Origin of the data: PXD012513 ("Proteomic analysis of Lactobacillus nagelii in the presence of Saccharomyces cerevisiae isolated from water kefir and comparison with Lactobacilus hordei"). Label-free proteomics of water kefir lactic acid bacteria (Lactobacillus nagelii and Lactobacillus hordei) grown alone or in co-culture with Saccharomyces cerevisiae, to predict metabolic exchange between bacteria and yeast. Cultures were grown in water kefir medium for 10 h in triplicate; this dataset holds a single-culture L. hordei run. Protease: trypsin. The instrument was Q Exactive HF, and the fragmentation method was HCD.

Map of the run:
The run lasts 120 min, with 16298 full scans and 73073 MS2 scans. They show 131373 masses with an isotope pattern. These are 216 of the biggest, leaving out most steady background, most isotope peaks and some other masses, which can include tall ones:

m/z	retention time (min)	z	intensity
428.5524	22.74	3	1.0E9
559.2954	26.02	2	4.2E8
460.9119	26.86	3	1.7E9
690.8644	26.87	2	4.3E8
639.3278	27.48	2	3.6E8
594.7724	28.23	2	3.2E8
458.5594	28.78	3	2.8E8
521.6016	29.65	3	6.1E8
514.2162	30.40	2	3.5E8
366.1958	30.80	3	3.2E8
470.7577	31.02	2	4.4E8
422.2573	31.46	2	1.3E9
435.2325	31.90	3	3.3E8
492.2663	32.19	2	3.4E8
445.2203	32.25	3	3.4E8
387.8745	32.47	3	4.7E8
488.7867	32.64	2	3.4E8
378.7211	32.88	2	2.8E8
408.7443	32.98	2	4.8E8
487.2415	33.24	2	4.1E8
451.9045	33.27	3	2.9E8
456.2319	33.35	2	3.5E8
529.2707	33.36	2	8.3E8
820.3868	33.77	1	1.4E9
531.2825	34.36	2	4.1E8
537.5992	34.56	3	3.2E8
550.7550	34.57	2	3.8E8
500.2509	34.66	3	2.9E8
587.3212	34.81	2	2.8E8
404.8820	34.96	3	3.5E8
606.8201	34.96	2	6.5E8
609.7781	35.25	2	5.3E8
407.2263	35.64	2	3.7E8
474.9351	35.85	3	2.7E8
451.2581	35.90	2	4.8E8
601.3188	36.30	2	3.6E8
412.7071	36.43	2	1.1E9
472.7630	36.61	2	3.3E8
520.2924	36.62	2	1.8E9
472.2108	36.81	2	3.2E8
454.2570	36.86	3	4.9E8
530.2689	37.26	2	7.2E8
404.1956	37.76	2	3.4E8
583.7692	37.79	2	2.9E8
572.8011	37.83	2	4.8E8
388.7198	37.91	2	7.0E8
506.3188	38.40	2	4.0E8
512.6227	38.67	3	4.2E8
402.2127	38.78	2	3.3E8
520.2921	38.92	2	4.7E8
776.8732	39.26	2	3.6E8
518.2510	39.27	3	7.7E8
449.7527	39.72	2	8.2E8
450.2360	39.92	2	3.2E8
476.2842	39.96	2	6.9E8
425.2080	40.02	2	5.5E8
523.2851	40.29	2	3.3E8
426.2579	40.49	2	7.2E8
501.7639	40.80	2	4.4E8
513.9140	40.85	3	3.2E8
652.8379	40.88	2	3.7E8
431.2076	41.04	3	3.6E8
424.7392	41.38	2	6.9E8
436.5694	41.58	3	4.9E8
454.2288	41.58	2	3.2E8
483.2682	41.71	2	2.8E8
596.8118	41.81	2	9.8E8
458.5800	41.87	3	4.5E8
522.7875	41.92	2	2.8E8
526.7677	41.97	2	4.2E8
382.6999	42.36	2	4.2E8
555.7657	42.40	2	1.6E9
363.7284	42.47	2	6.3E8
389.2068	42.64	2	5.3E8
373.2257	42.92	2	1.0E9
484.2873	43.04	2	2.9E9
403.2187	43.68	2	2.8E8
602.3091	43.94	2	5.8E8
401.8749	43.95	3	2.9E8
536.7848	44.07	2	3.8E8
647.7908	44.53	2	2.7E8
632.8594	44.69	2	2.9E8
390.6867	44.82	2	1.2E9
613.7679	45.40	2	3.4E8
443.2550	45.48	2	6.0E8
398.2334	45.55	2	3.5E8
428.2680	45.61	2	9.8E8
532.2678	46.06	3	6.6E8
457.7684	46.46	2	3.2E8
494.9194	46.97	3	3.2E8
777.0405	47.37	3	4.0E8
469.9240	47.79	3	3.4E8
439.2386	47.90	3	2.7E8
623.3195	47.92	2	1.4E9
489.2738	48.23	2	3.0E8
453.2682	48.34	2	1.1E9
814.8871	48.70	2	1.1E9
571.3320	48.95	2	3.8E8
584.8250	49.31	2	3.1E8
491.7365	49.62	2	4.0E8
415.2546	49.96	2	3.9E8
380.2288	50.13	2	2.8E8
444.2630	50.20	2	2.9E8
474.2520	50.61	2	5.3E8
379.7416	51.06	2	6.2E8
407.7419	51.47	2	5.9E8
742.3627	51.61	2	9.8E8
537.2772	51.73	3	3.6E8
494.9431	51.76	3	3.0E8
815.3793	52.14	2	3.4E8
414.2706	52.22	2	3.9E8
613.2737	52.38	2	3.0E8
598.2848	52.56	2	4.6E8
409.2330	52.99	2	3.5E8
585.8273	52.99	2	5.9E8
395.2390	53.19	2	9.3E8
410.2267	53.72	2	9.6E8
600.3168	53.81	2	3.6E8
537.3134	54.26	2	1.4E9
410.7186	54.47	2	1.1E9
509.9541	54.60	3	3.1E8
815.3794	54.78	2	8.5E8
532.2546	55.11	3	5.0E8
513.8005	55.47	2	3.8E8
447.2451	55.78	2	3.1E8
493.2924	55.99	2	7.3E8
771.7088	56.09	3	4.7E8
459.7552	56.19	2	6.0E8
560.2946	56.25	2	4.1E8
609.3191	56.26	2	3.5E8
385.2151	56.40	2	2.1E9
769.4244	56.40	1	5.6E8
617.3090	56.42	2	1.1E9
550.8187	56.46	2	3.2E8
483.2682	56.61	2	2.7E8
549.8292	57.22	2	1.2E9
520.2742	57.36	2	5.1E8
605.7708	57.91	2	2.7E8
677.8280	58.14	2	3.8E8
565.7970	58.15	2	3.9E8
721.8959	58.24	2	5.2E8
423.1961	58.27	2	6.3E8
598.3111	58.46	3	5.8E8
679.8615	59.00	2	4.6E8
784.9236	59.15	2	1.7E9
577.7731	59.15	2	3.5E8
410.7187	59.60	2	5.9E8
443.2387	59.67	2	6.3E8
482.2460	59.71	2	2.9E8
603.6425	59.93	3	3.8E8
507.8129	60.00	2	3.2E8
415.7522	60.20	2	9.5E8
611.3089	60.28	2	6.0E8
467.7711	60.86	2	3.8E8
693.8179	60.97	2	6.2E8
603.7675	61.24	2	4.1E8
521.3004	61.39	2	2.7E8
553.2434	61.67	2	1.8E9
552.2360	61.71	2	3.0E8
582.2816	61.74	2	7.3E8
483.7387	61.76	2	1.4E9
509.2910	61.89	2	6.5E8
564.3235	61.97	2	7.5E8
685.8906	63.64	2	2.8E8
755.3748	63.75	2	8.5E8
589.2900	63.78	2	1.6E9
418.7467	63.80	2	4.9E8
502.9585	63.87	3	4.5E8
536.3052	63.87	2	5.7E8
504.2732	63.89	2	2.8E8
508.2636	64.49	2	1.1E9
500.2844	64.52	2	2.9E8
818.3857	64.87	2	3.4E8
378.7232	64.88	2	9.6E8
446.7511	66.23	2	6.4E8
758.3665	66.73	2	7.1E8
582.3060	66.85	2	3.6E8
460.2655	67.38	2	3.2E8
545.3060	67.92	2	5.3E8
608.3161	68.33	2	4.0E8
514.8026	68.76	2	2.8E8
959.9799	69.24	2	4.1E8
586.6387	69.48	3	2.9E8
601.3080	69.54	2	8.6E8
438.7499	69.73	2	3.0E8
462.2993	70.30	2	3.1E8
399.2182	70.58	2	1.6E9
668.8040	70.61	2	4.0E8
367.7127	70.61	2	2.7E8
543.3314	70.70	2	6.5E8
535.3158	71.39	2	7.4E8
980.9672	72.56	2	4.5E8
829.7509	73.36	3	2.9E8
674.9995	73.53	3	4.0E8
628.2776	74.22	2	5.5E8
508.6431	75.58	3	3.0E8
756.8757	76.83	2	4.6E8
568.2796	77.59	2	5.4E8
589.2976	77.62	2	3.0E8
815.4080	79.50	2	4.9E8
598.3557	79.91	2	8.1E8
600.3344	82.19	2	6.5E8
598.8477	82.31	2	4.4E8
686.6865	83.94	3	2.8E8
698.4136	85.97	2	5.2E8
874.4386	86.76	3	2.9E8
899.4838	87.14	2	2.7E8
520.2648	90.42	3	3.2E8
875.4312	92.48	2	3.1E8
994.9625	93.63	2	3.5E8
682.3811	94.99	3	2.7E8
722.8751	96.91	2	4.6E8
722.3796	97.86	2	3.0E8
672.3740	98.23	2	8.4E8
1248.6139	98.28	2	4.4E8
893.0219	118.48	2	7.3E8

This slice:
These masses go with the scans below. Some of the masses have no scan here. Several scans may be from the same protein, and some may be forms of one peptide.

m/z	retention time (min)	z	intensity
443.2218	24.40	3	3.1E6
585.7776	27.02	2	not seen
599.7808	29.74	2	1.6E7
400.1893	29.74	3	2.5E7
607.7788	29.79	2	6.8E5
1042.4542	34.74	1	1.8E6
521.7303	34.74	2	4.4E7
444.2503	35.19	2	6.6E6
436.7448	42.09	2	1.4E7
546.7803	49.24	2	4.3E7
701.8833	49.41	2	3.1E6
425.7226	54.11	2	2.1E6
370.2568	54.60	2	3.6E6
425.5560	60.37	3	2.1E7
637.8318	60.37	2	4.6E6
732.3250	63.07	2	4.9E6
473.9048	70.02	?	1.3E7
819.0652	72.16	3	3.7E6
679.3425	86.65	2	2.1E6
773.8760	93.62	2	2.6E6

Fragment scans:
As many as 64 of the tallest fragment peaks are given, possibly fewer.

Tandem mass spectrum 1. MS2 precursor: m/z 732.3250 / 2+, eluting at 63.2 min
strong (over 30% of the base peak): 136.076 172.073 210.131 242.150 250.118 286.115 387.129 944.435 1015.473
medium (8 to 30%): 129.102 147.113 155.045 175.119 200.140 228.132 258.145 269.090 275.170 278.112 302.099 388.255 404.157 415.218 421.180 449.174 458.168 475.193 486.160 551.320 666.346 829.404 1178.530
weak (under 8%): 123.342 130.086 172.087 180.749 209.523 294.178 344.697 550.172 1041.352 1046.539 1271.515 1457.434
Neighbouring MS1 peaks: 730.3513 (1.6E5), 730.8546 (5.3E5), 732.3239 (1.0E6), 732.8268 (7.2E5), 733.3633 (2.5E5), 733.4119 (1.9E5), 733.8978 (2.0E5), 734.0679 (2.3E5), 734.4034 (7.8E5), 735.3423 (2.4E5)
Candidate: GNNYADYDYLQK
Conf.: confident
Source protein: Demethylmenaquinone methyltransferase (menG, A0A3Q8CEE4, Liquorilactobacillus hordei)
What each peak is:
147.113	y1
275.170	y2
388.255	y3
551.320	y4
666.346	y5
829.404	y6
944.435	y7
1015.473	y8
1178.530	y9
172.073	b2
286.115	b3
449.174	b4
129.102	y1-H2O
130.086	y1-NH3
258.145	y2-NH3
155.045	b2-NH3
269.090	b3-NH3
421.180	a4
242.150	int. LQ
250.118	int. NY-CO
278.112	int. NY
136.076	immonium Y

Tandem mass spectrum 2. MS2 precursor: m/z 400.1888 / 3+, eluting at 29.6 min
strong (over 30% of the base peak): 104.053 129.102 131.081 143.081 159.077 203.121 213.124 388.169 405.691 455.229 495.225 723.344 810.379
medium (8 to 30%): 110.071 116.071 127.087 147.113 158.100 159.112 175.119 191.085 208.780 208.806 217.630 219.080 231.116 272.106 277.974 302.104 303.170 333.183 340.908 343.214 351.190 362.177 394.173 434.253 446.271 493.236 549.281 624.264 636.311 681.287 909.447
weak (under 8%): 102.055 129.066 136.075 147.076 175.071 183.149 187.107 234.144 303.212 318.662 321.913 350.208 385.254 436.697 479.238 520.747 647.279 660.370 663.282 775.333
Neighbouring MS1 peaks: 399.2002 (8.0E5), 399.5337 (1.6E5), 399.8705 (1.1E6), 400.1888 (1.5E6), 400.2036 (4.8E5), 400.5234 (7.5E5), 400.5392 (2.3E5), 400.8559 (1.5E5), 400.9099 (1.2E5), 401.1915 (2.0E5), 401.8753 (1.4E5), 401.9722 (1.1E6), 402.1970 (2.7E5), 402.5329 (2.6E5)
Candidate: ASMVSSSDMKR
Conf.: confident
Source protein: Large ribosomal subunit protein bL35 (rpmI, A0A3Q8CT54, Liquorilactobacillus hordei)
What each peak is:
175.119	y1
303.212	y2
434.253	y3
217.630	y3^2+
549.281	y4
636.311	y5
318.662	y5^2+
723.344	y6
362.177	y6^2+
810.379	y7
405.691	y7^2+
909.447	y8
455.229	y8^2+
520.747	y9^2+
159.077	b2
272.106	b3-H2O
131.081	a2
104.053	immonium M

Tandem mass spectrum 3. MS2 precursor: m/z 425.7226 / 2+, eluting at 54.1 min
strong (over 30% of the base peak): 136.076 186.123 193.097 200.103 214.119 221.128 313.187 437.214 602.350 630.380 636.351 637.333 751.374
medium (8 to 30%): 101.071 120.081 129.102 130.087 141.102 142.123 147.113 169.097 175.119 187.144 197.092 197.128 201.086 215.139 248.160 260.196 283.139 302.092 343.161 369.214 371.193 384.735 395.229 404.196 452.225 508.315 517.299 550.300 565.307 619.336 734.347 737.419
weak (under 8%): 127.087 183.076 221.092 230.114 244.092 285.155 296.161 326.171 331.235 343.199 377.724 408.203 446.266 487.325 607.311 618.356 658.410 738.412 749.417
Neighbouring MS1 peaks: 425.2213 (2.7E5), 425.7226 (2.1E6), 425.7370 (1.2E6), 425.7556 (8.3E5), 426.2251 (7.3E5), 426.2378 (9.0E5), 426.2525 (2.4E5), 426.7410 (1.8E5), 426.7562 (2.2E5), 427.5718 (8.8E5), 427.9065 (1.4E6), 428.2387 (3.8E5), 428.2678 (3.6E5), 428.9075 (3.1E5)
Candidate: VNSLFDR
Conf.: confident
Source protein: Demethylmenaquinone methyltransferase (menG, A0A3Q8CEE4, Liquorilactobacillus hordei)
What each peak is:
175.119	y1
437.214	y3
550.300	y4
637.333	y5
751.374	y6
214.119	b2
734.347	y6-NH3
197.092	b2-NH3
283.139	b3-H2O
186.123	a2
120.081	immonium F
Apparently also in the isolation window: LTQIFTK (2+), giving y1 147.113, b2 215.139, y2 248.160, b3 343.199, y3 395.229, y4 508.315, y6 737.419

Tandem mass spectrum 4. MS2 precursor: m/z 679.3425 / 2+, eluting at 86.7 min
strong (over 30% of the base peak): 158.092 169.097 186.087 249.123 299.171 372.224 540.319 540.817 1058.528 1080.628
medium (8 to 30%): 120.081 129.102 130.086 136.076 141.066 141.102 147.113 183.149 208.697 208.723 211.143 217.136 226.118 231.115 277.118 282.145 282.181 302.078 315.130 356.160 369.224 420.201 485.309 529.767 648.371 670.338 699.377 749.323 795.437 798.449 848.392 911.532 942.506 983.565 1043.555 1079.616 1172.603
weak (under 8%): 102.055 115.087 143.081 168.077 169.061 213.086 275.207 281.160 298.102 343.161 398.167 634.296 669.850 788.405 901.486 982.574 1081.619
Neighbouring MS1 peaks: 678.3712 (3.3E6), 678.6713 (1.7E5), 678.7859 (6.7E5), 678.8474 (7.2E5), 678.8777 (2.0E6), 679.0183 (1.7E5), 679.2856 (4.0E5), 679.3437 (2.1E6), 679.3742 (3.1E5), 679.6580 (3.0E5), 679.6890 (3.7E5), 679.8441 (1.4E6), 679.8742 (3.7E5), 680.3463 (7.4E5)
Candidate: NAETFFYLPQK
Conf.: confident
Source protein: ABC transporter domain-containing protein (BSQ49_09320, A0A3S6QQK0, Liquorilactobacillus hordei)
What each peak is:
147.113	y1
372.224	y3
485.309	y4
648.371	y5
795.437	y6
942.506	y7
1043.555	y8
1172.603	y9
186.087	b2
315.130	b3
129.102	y1-H2O
130.086	y1-NH3
168.077	b2-H2O
169.061	b2-NH3
298.102	b3-NH3
398.167	b4-H2O
158.092	a2
670.338	precursor-H2O^2+
102.055	immonium E
120.081	immonium F
136.076	immonium Y
Apparently also in the isolation window: EFPALVNFYKK (2+), giving y2 275.207, b2 277.118, y5 699.377, y6 798.449, y7 911.532, y8 982.574

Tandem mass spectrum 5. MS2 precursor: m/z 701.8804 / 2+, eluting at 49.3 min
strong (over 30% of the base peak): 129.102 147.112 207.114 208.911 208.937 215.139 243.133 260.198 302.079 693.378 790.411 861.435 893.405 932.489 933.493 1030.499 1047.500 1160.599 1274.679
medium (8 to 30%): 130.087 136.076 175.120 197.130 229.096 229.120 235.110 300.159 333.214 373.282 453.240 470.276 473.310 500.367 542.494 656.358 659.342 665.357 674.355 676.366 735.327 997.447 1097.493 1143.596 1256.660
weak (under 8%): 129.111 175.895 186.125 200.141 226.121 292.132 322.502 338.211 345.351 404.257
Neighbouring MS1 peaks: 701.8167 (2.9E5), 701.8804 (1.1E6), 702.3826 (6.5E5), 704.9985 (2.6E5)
Candidate: KNNITNTEDIIK
Conf.: confident
Source protein: ABC transporter domain-containing protein (BSQ49_09320, A0A3S6QQK0, Liquorilactobacillus hordei)
What each peak is:
147.112	y1
260.198	y2
373.282	y3
933.493	y8
1160.599	y10
1274.679	y11
470.276	b4
1030.499	b9
1256.660	b11
129.102	y1-H2O
130.087	y1-NH3
1143.596	y10-NH3
226.121	b2-NH3
453.240	b4-NH3
693.378	precursor-NH3^2+
Apparently also in the isolation window: EIIDAANNTGASVK (2+), giving b2 243.133, y3 333.214, y7 676.366, y8 790.411, y10 932.489

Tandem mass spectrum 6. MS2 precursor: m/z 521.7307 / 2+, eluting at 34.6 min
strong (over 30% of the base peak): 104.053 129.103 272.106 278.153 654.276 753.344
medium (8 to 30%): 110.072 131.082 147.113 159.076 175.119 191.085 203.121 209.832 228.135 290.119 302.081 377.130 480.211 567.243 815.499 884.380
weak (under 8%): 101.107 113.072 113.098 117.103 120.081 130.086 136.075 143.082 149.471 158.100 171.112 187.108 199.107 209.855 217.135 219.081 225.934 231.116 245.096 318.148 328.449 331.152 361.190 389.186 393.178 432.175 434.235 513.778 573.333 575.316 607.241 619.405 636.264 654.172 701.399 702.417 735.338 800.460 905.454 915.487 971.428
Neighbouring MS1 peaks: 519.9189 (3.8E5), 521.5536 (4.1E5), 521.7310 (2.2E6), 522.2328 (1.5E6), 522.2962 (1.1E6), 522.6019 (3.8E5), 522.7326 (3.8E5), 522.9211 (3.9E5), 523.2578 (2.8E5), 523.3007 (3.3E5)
Relative to scan 2, the neutral mass is about 156.10 Da lighter. The peaks in common include scan 2's b2. Moved by the same mass: scan 2's y2 to 147.113 (y1 here), y3 to 278.153 (y2 here), y4 to 393.178 (y3 here), y5 to 480.211 (y4 here), y6 to 567.243 (y5 here).
Candidate: ASMVSSSDMK
Conf.: confident
Source protein: Large ribosomal subunit protein bL35 (rpmI, A0A3Q8CT54, Liquorilactobacillus hordei)
What each peak is:
147.113	y1
278.153	y2
393.178	y3
480.211	y4
567.243	y5
654.276	y6
753.344	y7
884.380	y8
159.076	b2
290.119	b3
389.186	b4
129.103	y1-H2O
130.086	y1-NH3
636.264	y6-H2O
735.338	y7-H2O
272.106	b3-H2O
131.082	a2
361.190	a4
187.108	int. VS
191.085	int. SM-CO
203.121	int. MV-CO
219.081	int. SM
231.116	int. MV
318.148	int. SMV
377.130	int. SSSD
101.107	immonium K
104.053	immonium M

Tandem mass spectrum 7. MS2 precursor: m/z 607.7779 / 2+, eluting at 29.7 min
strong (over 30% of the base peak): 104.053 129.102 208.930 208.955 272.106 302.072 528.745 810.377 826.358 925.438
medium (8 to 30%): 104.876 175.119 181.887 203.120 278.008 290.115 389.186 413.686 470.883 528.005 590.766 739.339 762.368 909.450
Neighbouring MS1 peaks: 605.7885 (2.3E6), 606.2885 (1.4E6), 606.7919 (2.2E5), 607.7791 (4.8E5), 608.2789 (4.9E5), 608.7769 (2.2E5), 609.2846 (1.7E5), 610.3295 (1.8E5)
Relative to scan 2, the neutral mass is about 16.00 Da heavier. Recurring here: that scan's y1. Moved by the same mass, divided by the ion's charge: scan 2's y6 to 739.339, y7 to 826.358, y7^2+ to 413.686, y8 to 925.438, y9^2+ to 528.745.
Candidate: ASMVSSSDM(ox)KR
Conf.: confident
Source protein: Large ribosomal subunit protein bL35 (rpmI, A0A3Q8CT54, Liquorilactobacillus hordei)
What each peak is:
175.119	y1
739.339	y6
826.358	y7
413.686	y7^2+
925.438	y8
528.745	y9^2+
290.115	b3
389.186	b4
762.368	y7-CH4SO
272.106	b3-H2O
104.053	immonium M

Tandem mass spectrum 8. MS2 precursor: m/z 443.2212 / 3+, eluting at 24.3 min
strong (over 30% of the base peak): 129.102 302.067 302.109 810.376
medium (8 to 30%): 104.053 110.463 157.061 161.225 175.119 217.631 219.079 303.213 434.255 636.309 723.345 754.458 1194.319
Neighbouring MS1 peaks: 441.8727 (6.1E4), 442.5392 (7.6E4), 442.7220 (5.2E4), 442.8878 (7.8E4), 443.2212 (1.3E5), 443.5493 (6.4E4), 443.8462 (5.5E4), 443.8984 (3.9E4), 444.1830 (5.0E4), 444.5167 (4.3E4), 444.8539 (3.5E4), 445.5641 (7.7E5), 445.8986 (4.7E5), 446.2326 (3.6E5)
Candidate: KASMVSSSDMKR selected as M+1
Conf.: confident
Source protein: Large ribosomal subunit protein bL35 (rpmI, A0A3Q8CT54, Liquorilactobacillus hordei)
What each peak is:
175.119	y1
303.213	y2
434.255	y3
217.631	y3^2+
636.309	y5
723.345	y6
810.376	y7
104.053	immonium M

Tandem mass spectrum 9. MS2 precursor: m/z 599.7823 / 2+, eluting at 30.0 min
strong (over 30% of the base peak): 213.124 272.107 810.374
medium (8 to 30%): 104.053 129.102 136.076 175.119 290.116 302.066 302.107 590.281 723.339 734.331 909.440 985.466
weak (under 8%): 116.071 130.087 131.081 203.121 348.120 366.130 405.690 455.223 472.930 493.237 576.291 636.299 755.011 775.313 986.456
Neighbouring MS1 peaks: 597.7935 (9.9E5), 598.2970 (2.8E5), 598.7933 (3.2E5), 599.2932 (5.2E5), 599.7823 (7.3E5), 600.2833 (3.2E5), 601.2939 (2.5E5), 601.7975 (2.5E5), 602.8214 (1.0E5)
Same neutral mass as scan 2, at another charge and at about the same time. The peaks in common include that scan's y1, y6, y7, y7^2+, y8 and y8^2+.
Candidate: ASMVSSSDMKR
Conf.: fairly confident
Source protein: Large ribosomal subunit protein bL35 (rpmI, A0A3Q8CT54, Liquorilactobacillus hordei)
What each peak is:
175.119	y1
723.339	y6
810.374	y7
405.690	y7^2+
909.440	y8
455.223	y8^2+
290.116	b3
272.107	b3-H2O
131.081	a2
104.053	immonium M

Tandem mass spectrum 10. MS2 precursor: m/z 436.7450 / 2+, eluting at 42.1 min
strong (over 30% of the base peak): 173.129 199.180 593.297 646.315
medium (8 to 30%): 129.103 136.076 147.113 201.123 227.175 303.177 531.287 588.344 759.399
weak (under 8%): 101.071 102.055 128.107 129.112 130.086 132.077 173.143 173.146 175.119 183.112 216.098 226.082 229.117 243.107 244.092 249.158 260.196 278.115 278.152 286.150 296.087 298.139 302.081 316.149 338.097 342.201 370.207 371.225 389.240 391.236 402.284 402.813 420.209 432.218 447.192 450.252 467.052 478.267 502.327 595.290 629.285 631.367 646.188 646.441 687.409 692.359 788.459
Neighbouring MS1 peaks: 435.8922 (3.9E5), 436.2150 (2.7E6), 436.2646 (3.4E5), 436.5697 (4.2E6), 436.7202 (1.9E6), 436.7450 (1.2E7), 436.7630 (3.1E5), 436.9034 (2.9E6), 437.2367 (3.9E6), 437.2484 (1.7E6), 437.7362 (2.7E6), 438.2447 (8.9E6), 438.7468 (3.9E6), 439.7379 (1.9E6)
Candidate: LIDVEQR
Conf.: confident
Source protein: Demethylmenaquinone methyltransferase (menG, A0A3Q8CEE4, Liquorilactobacillus hordei)
What each peak is:
175.119	y1
303.177	y2
432.218	y3
531.287	y4
646.315	y5
759.399	y6
227.175	b2
342.201	b3
286.150	y2-NH3
629.285	y5-NH3
199.180	a2
201.123	int. ID-CO
229.117	int. ID
101.071	immonium Q
102.055	immonium E
129.112	immonium R
Apparently also in the isolation window: LYNETVADKVR (3+), giving y3 402.284, y5 588.344, y6 687.409, y7 788.459

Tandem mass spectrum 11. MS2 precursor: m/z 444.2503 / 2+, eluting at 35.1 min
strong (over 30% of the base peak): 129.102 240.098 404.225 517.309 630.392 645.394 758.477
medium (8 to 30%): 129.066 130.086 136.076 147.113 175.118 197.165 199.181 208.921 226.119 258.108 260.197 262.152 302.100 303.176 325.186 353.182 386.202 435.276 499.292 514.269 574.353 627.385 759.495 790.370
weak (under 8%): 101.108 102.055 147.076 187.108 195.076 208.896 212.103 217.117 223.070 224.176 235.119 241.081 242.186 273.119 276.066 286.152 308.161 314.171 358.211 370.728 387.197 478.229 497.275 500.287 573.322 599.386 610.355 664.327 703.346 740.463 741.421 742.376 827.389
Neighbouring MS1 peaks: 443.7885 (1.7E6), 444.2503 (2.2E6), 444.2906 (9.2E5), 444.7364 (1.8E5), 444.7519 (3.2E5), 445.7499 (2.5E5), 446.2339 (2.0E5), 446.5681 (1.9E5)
Candidate: EQILTQR
Conf.: fairly confident
Source protein: ABC transporter domain-containing protein (BSQ49_09320, A0A3S6QQK0, Liquorilactobacillus hordei)
What each peak is:
175.118	y1
303.176	y2
404.225	y3
517.309	y4
630.392	y5
258.108	b2
286.152	y2-NH3
387.197	y3-NH3
500.287	y4-NH3
741.421	y6-NH3
370.728	y6-H2O^2+
240.098	b2-H2O
241.081	b2-NH3
353.182	b3-H2O
102.055	a1

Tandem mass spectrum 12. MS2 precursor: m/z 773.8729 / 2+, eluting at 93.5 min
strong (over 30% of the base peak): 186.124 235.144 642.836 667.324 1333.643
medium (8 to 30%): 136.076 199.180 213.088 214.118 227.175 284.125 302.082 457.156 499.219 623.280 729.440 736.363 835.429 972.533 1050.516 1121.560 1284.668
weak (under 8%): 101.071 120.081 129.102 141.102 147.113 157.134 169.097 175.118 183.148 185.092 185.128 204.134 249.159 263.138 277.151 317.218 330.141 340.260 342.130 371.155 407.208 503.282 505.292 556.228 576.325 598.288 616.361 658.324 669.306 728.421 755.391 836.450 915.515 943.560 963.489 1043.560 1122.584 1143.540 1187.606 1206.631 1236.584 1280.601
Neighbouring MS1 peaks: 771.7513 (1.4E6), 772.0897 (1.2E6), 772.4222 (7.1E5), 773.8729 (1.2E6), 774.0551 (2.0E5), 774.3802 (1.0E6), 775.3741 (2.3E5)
Candidate: NVPDASQVLSEMTR
Conf.: fairly confident
Source protein: Demethylmenaquinone methyltransferase (menG, A0A3Q8CEE4, Liquorilactobacillus hordei)
What each peak is:
175.118	y1
407.208	y3
623.280	y5
736.363	y6
835.429	y7
963.489	y8
1050.516	y9
1121.560	y10
1236.584	y11
1333.643	y12
667.324	y12^2+
214.118	b2
658.324	y12-H2O^2+
186.124	a2
185.092	int. PD-CO
213.088	int. PD
284.125	int. PDA
371.155	int. PDAS
101.071	immonium Q

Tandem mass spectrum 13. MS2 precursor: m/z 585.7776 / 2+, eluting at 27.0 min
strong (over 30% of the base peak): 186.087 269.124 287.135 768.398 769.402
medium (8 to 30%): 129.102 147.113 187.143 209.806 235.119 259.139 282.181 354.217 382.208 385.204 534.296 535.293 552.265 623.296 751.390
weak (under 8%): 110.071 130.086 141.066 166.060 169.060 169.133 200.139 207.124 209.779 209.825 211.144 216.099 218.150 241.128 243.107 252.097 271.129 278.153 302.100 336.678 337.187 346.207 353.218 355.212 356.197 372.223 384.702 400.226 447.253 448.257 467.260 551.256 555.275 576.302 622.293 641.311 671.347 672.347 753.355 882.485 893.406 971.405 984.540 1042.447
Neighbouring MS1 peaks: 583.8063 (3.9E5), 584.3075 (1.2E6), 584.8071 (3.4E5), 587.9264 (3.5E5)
Compared with scan 6, the neutral mass is about 128.09 Da heavier. Shared peaks include that scan's y1, y2 and y7.
Candidate: KASMVSSSDMK
Conf.: fairly confident
Source protein: Large ribosomal subunit protein bL35 (rpmI, A0A3Q8CT54, Liquorilactobacillus hordei)
What each peak is:
147.113	y1
278.153	y2
753.355	y7
971.405	y9
1042.447	y10
200.139	b2
259.139	b5^2+
893.406	b9
129.102	y1-H2O
130.086	y1-NH3

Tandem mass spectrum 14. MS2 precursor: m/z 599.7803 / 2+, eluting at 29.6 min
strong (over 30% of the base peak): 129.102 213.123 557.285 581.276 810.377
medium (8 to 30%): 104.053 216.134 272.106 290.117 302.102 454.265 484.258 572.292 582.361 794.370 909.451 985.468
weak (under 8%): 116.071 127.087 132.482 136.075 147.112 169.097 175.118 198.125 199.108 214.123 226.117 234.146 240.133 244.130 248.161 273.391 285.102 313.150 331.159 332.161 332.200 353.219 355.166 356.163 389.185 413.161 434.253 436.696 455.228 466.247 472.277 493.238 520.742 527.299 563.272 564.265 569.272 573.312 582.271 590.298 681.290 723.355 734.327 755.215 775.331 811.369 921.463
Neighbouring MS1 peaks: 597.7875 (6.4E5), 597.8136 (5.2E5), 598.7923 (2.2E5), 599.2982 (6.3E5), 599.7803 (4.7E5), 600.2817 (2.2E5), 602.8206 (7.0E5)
Same neutral mass as scan 2, at another charge and at about the same time. Recurring here: scan 2's y1, y3, y6, y7, y8, y8^2+ and y9^2+.
Candidate: ASMVSSSDMKR
Conf.: confident
Source protein: Large ribosomal subunit protein bL35 (rpmI, A0A3Q8CT54, Liquorilactobacillus hordei)
What each peak is:
175.118	y1
434.253	y3
723.355	y6
810.377	y7
909.451	y8
455.228	y8^2+
520.742	y9^2+
564.265	y10^2+
290.117	b3
389.185	b4
272.106	b3-H2O
104.053	immonium M

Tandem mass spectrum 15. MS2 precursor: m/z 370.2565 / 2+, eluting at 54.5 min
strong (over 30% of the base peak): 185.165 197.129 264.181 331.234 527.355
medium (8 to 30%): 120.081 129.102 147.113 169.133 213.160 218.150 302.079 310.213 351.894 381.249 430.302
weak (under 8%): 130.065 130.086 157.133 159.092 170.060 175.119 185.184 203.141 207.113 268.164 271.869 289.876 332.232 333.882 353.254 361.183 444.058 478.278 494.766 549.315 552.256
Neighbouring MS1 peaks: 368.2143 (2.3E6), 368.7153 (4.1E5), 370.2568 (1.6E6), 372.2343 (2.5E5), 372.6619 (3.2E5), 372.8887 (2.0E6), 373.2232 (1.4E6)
Candidate: LVPVIAK
Conf.: confident
Source protein: Demethylmenaquinone methyltransferase (menG, A0A3Q8CEE4, Liquorilactobacillus hordei)
What each peak is:
147.113	y1
218.150	y2
331.234	y3
430.302	y4
527.355	y5
264.181	y5^2+
213.160	b2
310.213	b3
129.102	y1-H2O
130.086	y1-NH3
185.165	a2
169.133	int. VP-CO
197.129	int. VP
381.249	int. PVIA

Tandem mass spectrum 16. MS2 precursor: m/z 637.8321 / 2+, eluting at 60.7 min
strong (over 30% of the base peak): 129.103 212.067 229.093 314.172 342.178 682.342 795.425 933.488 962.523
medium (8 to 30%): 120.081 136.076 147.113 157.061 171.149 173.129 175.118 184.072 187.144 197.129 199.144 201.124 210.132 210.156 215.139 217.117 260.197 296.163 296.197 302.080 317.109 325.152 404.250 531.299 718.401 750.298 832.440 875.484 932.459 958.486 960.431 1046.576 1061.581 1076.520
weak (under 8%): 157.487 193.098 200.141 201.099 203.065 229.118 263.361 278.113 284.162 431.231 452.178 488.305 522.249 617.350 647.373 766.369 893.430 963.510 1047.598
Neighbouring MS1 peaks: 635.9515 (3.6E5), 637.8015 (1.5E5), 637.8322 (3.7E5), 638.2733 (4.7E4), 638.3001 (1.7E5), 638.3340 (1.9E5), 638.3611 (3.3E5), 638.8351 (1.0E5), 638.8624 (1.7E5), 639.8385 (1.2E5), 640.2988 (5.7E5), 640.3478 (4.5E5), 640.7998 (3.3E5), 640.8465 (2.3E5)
Relative to scan 5, this peptide measures about 128.10 Da lighter. Shared peaks include scan 5's y1, y2 and y8. Moved by the same mass: that scan's b4 to 342.178 (b3 here).
Candidate: NNITNTEDIIK
Conf.: confident
Source protein: ABC transporter domain-containing protein (BSQ49_09320, A0A3S6QQK0, Liquorilactobacillus hordei)
What each peak is:
147.113	y1
260.197	y2
488.305	y4
617.350	y5
718.401	y6
832.440	y7
933.488	y8
1046.576	y9
229.093	b2
342.178	b3
129.103	y1-H2O
212.067	b2-NH3
325.152	b3-NH3
201.099	a2

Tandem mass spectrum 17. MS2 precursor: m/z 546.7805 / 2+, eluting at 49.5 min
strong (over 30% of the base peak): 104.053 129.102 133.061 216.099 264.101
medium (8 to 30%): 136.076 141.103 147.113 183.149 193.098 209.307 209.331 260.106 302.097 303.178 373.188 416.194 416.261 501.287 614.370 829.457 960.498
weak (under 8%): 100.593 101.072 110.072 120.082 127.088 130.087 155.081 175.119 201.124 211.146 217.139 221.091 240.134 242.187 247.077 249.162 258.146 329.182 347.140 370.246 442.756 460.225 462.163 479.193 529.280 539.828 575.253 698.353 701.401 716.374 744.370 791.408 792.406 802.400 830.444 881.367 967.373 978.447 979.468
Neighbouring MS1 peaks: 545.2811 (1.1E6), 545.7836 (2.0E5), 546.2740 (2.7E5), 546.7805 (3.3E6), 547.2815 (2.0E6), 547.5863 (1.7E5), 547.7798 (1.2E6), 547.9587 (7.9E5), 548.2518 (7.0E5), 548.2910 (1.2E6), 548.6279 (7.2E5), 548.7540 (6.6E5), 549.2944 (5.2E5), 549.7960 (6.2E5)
Candidate: IKQMLSQMN
Conf.: confident
Source protein: Large ribosomal subunit protein bL35 (rpmI, A0A3Q8CT54, Liquorilactobacillus hordei)
What each peak is:
133.061	y1
264.101	y2
479.193	y4
979.468	y8
242.187	b2
370.246	b3
501.287	b4
614.370	b5
701.401	b6
829.457	b7
960.498	b8
247.077	y2-NH3
462.163	y4-NH3
575.253	y5-NH3
329.182	int. LSQ
347.140	int. SQM
460.225	int. QMLS
101.072	immonium Q
104.053	immonium M

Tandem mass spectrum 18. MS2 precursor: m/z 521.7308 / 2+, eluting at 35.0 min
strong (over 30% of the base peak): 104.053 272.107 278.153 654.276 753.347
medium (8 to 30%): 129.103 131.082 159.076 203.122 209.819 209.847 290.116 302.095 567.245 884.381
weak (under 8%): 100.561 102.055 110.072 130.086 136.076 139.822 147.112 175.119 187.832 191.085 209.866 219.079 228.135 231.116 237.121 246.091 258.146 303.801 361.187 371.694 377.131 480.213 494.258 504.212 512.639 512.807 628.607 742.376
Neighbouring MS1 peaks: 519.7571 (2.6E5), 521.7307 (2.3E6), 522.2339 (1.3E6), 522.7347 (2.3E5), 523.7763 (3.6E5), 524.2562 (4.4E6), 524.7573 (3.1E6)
The same precursor as scan 6 and at about the same time. Recurring here: that scan's b3, y1, y2, y4, y5, y6, y7 and y8.
Candidate: ASMVSSSDMK
Conf.: confident
Source protein: Large ribosomal subunit protein bL35 (rpmI, A0A3Q8CT54, Liquorilactobacillus hordei)
What each peak is:
147.112	y1
278.153	y2
480.213	y4
567.245	y5
654.276	y6
753.347	y7
884.381	y8
159.076	b2
290.116	b3
129.103	y1-H2O
130.086	y1-NH3
272.107	b3-H2O
131.082	a2
191.085	int. SM-CO
203.122	int. MV-CO
219.079	int. SM
231.116	int. MV
377.131	int. SSSD
104.053	immonium M

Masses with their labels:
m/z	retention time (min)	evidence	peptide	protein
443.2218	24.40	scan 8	KASMVSSSDMKR selected as M+1	rpmI
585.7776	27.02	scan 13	KASMVSSSDMK	rpmI
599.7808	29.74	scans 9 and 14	ASMVSSSDMKR	rpmI
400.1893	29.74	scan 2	ASMVSSSDMKR	rpmI
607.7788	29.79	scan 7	ASMVSSSDM(ox)KR	rpmI
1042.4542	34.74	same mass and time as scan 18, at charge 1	ASMVSSSDMK	rpmI
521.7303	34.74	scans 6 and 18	ASMVSSSDMK	rpmI
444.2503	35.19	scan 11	EQILTQR	ABC transporter domain-containing protein (A0A3S6QQK0)
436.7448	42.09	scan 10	LIDVEQR	menG
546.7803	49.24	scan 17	IKQMLSQMN	rpmI
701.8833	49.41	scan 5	KNNITNTEDIIK	ABC transporter domain-containing protein (A0A3S6QQK0)
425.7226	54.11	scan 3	VNSLFDR	menG
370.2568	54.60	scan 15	LVPVIAK	menG
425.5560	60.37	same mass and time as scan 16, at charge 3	NNITNTEDIIK	ABC transporter domain-containing protein (A0A3S6QQK0)
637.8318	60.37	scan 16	NNITNTEDIIK	ABC transporter domain-containing protein (A0A3S6QQK0)
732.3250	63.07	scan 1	GNNYADYDYLQK	menG
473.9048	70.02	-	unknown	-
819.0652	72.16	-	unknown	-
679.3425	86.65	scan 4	NAETFFYLPQK	ABC transporter domain-containing protein (A0A3S6QQK0)
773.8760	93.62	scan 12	NVPDASQVLSEMTR	menG

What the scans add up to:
- Scans 1, 3, 10, 12 and 15: 5 peptides of Demethylmenaquinone methyltransferase (menG, A0A3Q8CEE4, Liquorilactobacillus hordei). These scans cover residues 12-18, 95-101, 132-145, 176-182 and 185-196 of its 238 residues.
- Scans 2, 6, 7, 8, 9, 13, 14, 17 and 18: 5 peptides of Large ribosomal subunit protein bL35 (rpmI, A0A3Q8CT54, Liquorilactobacillus hordei). These scans cover residues 46-66 of its 66 residues.
- Scans 4, 5, 11 and 16: 4 peptides of ABC transporter domain-containing protein (BSQ49_09320, A0A3S6QQK0, Liquorilactobacillus hordei). These scans cover residues 60-70, 92-103 and 201-207 of its 224 residues.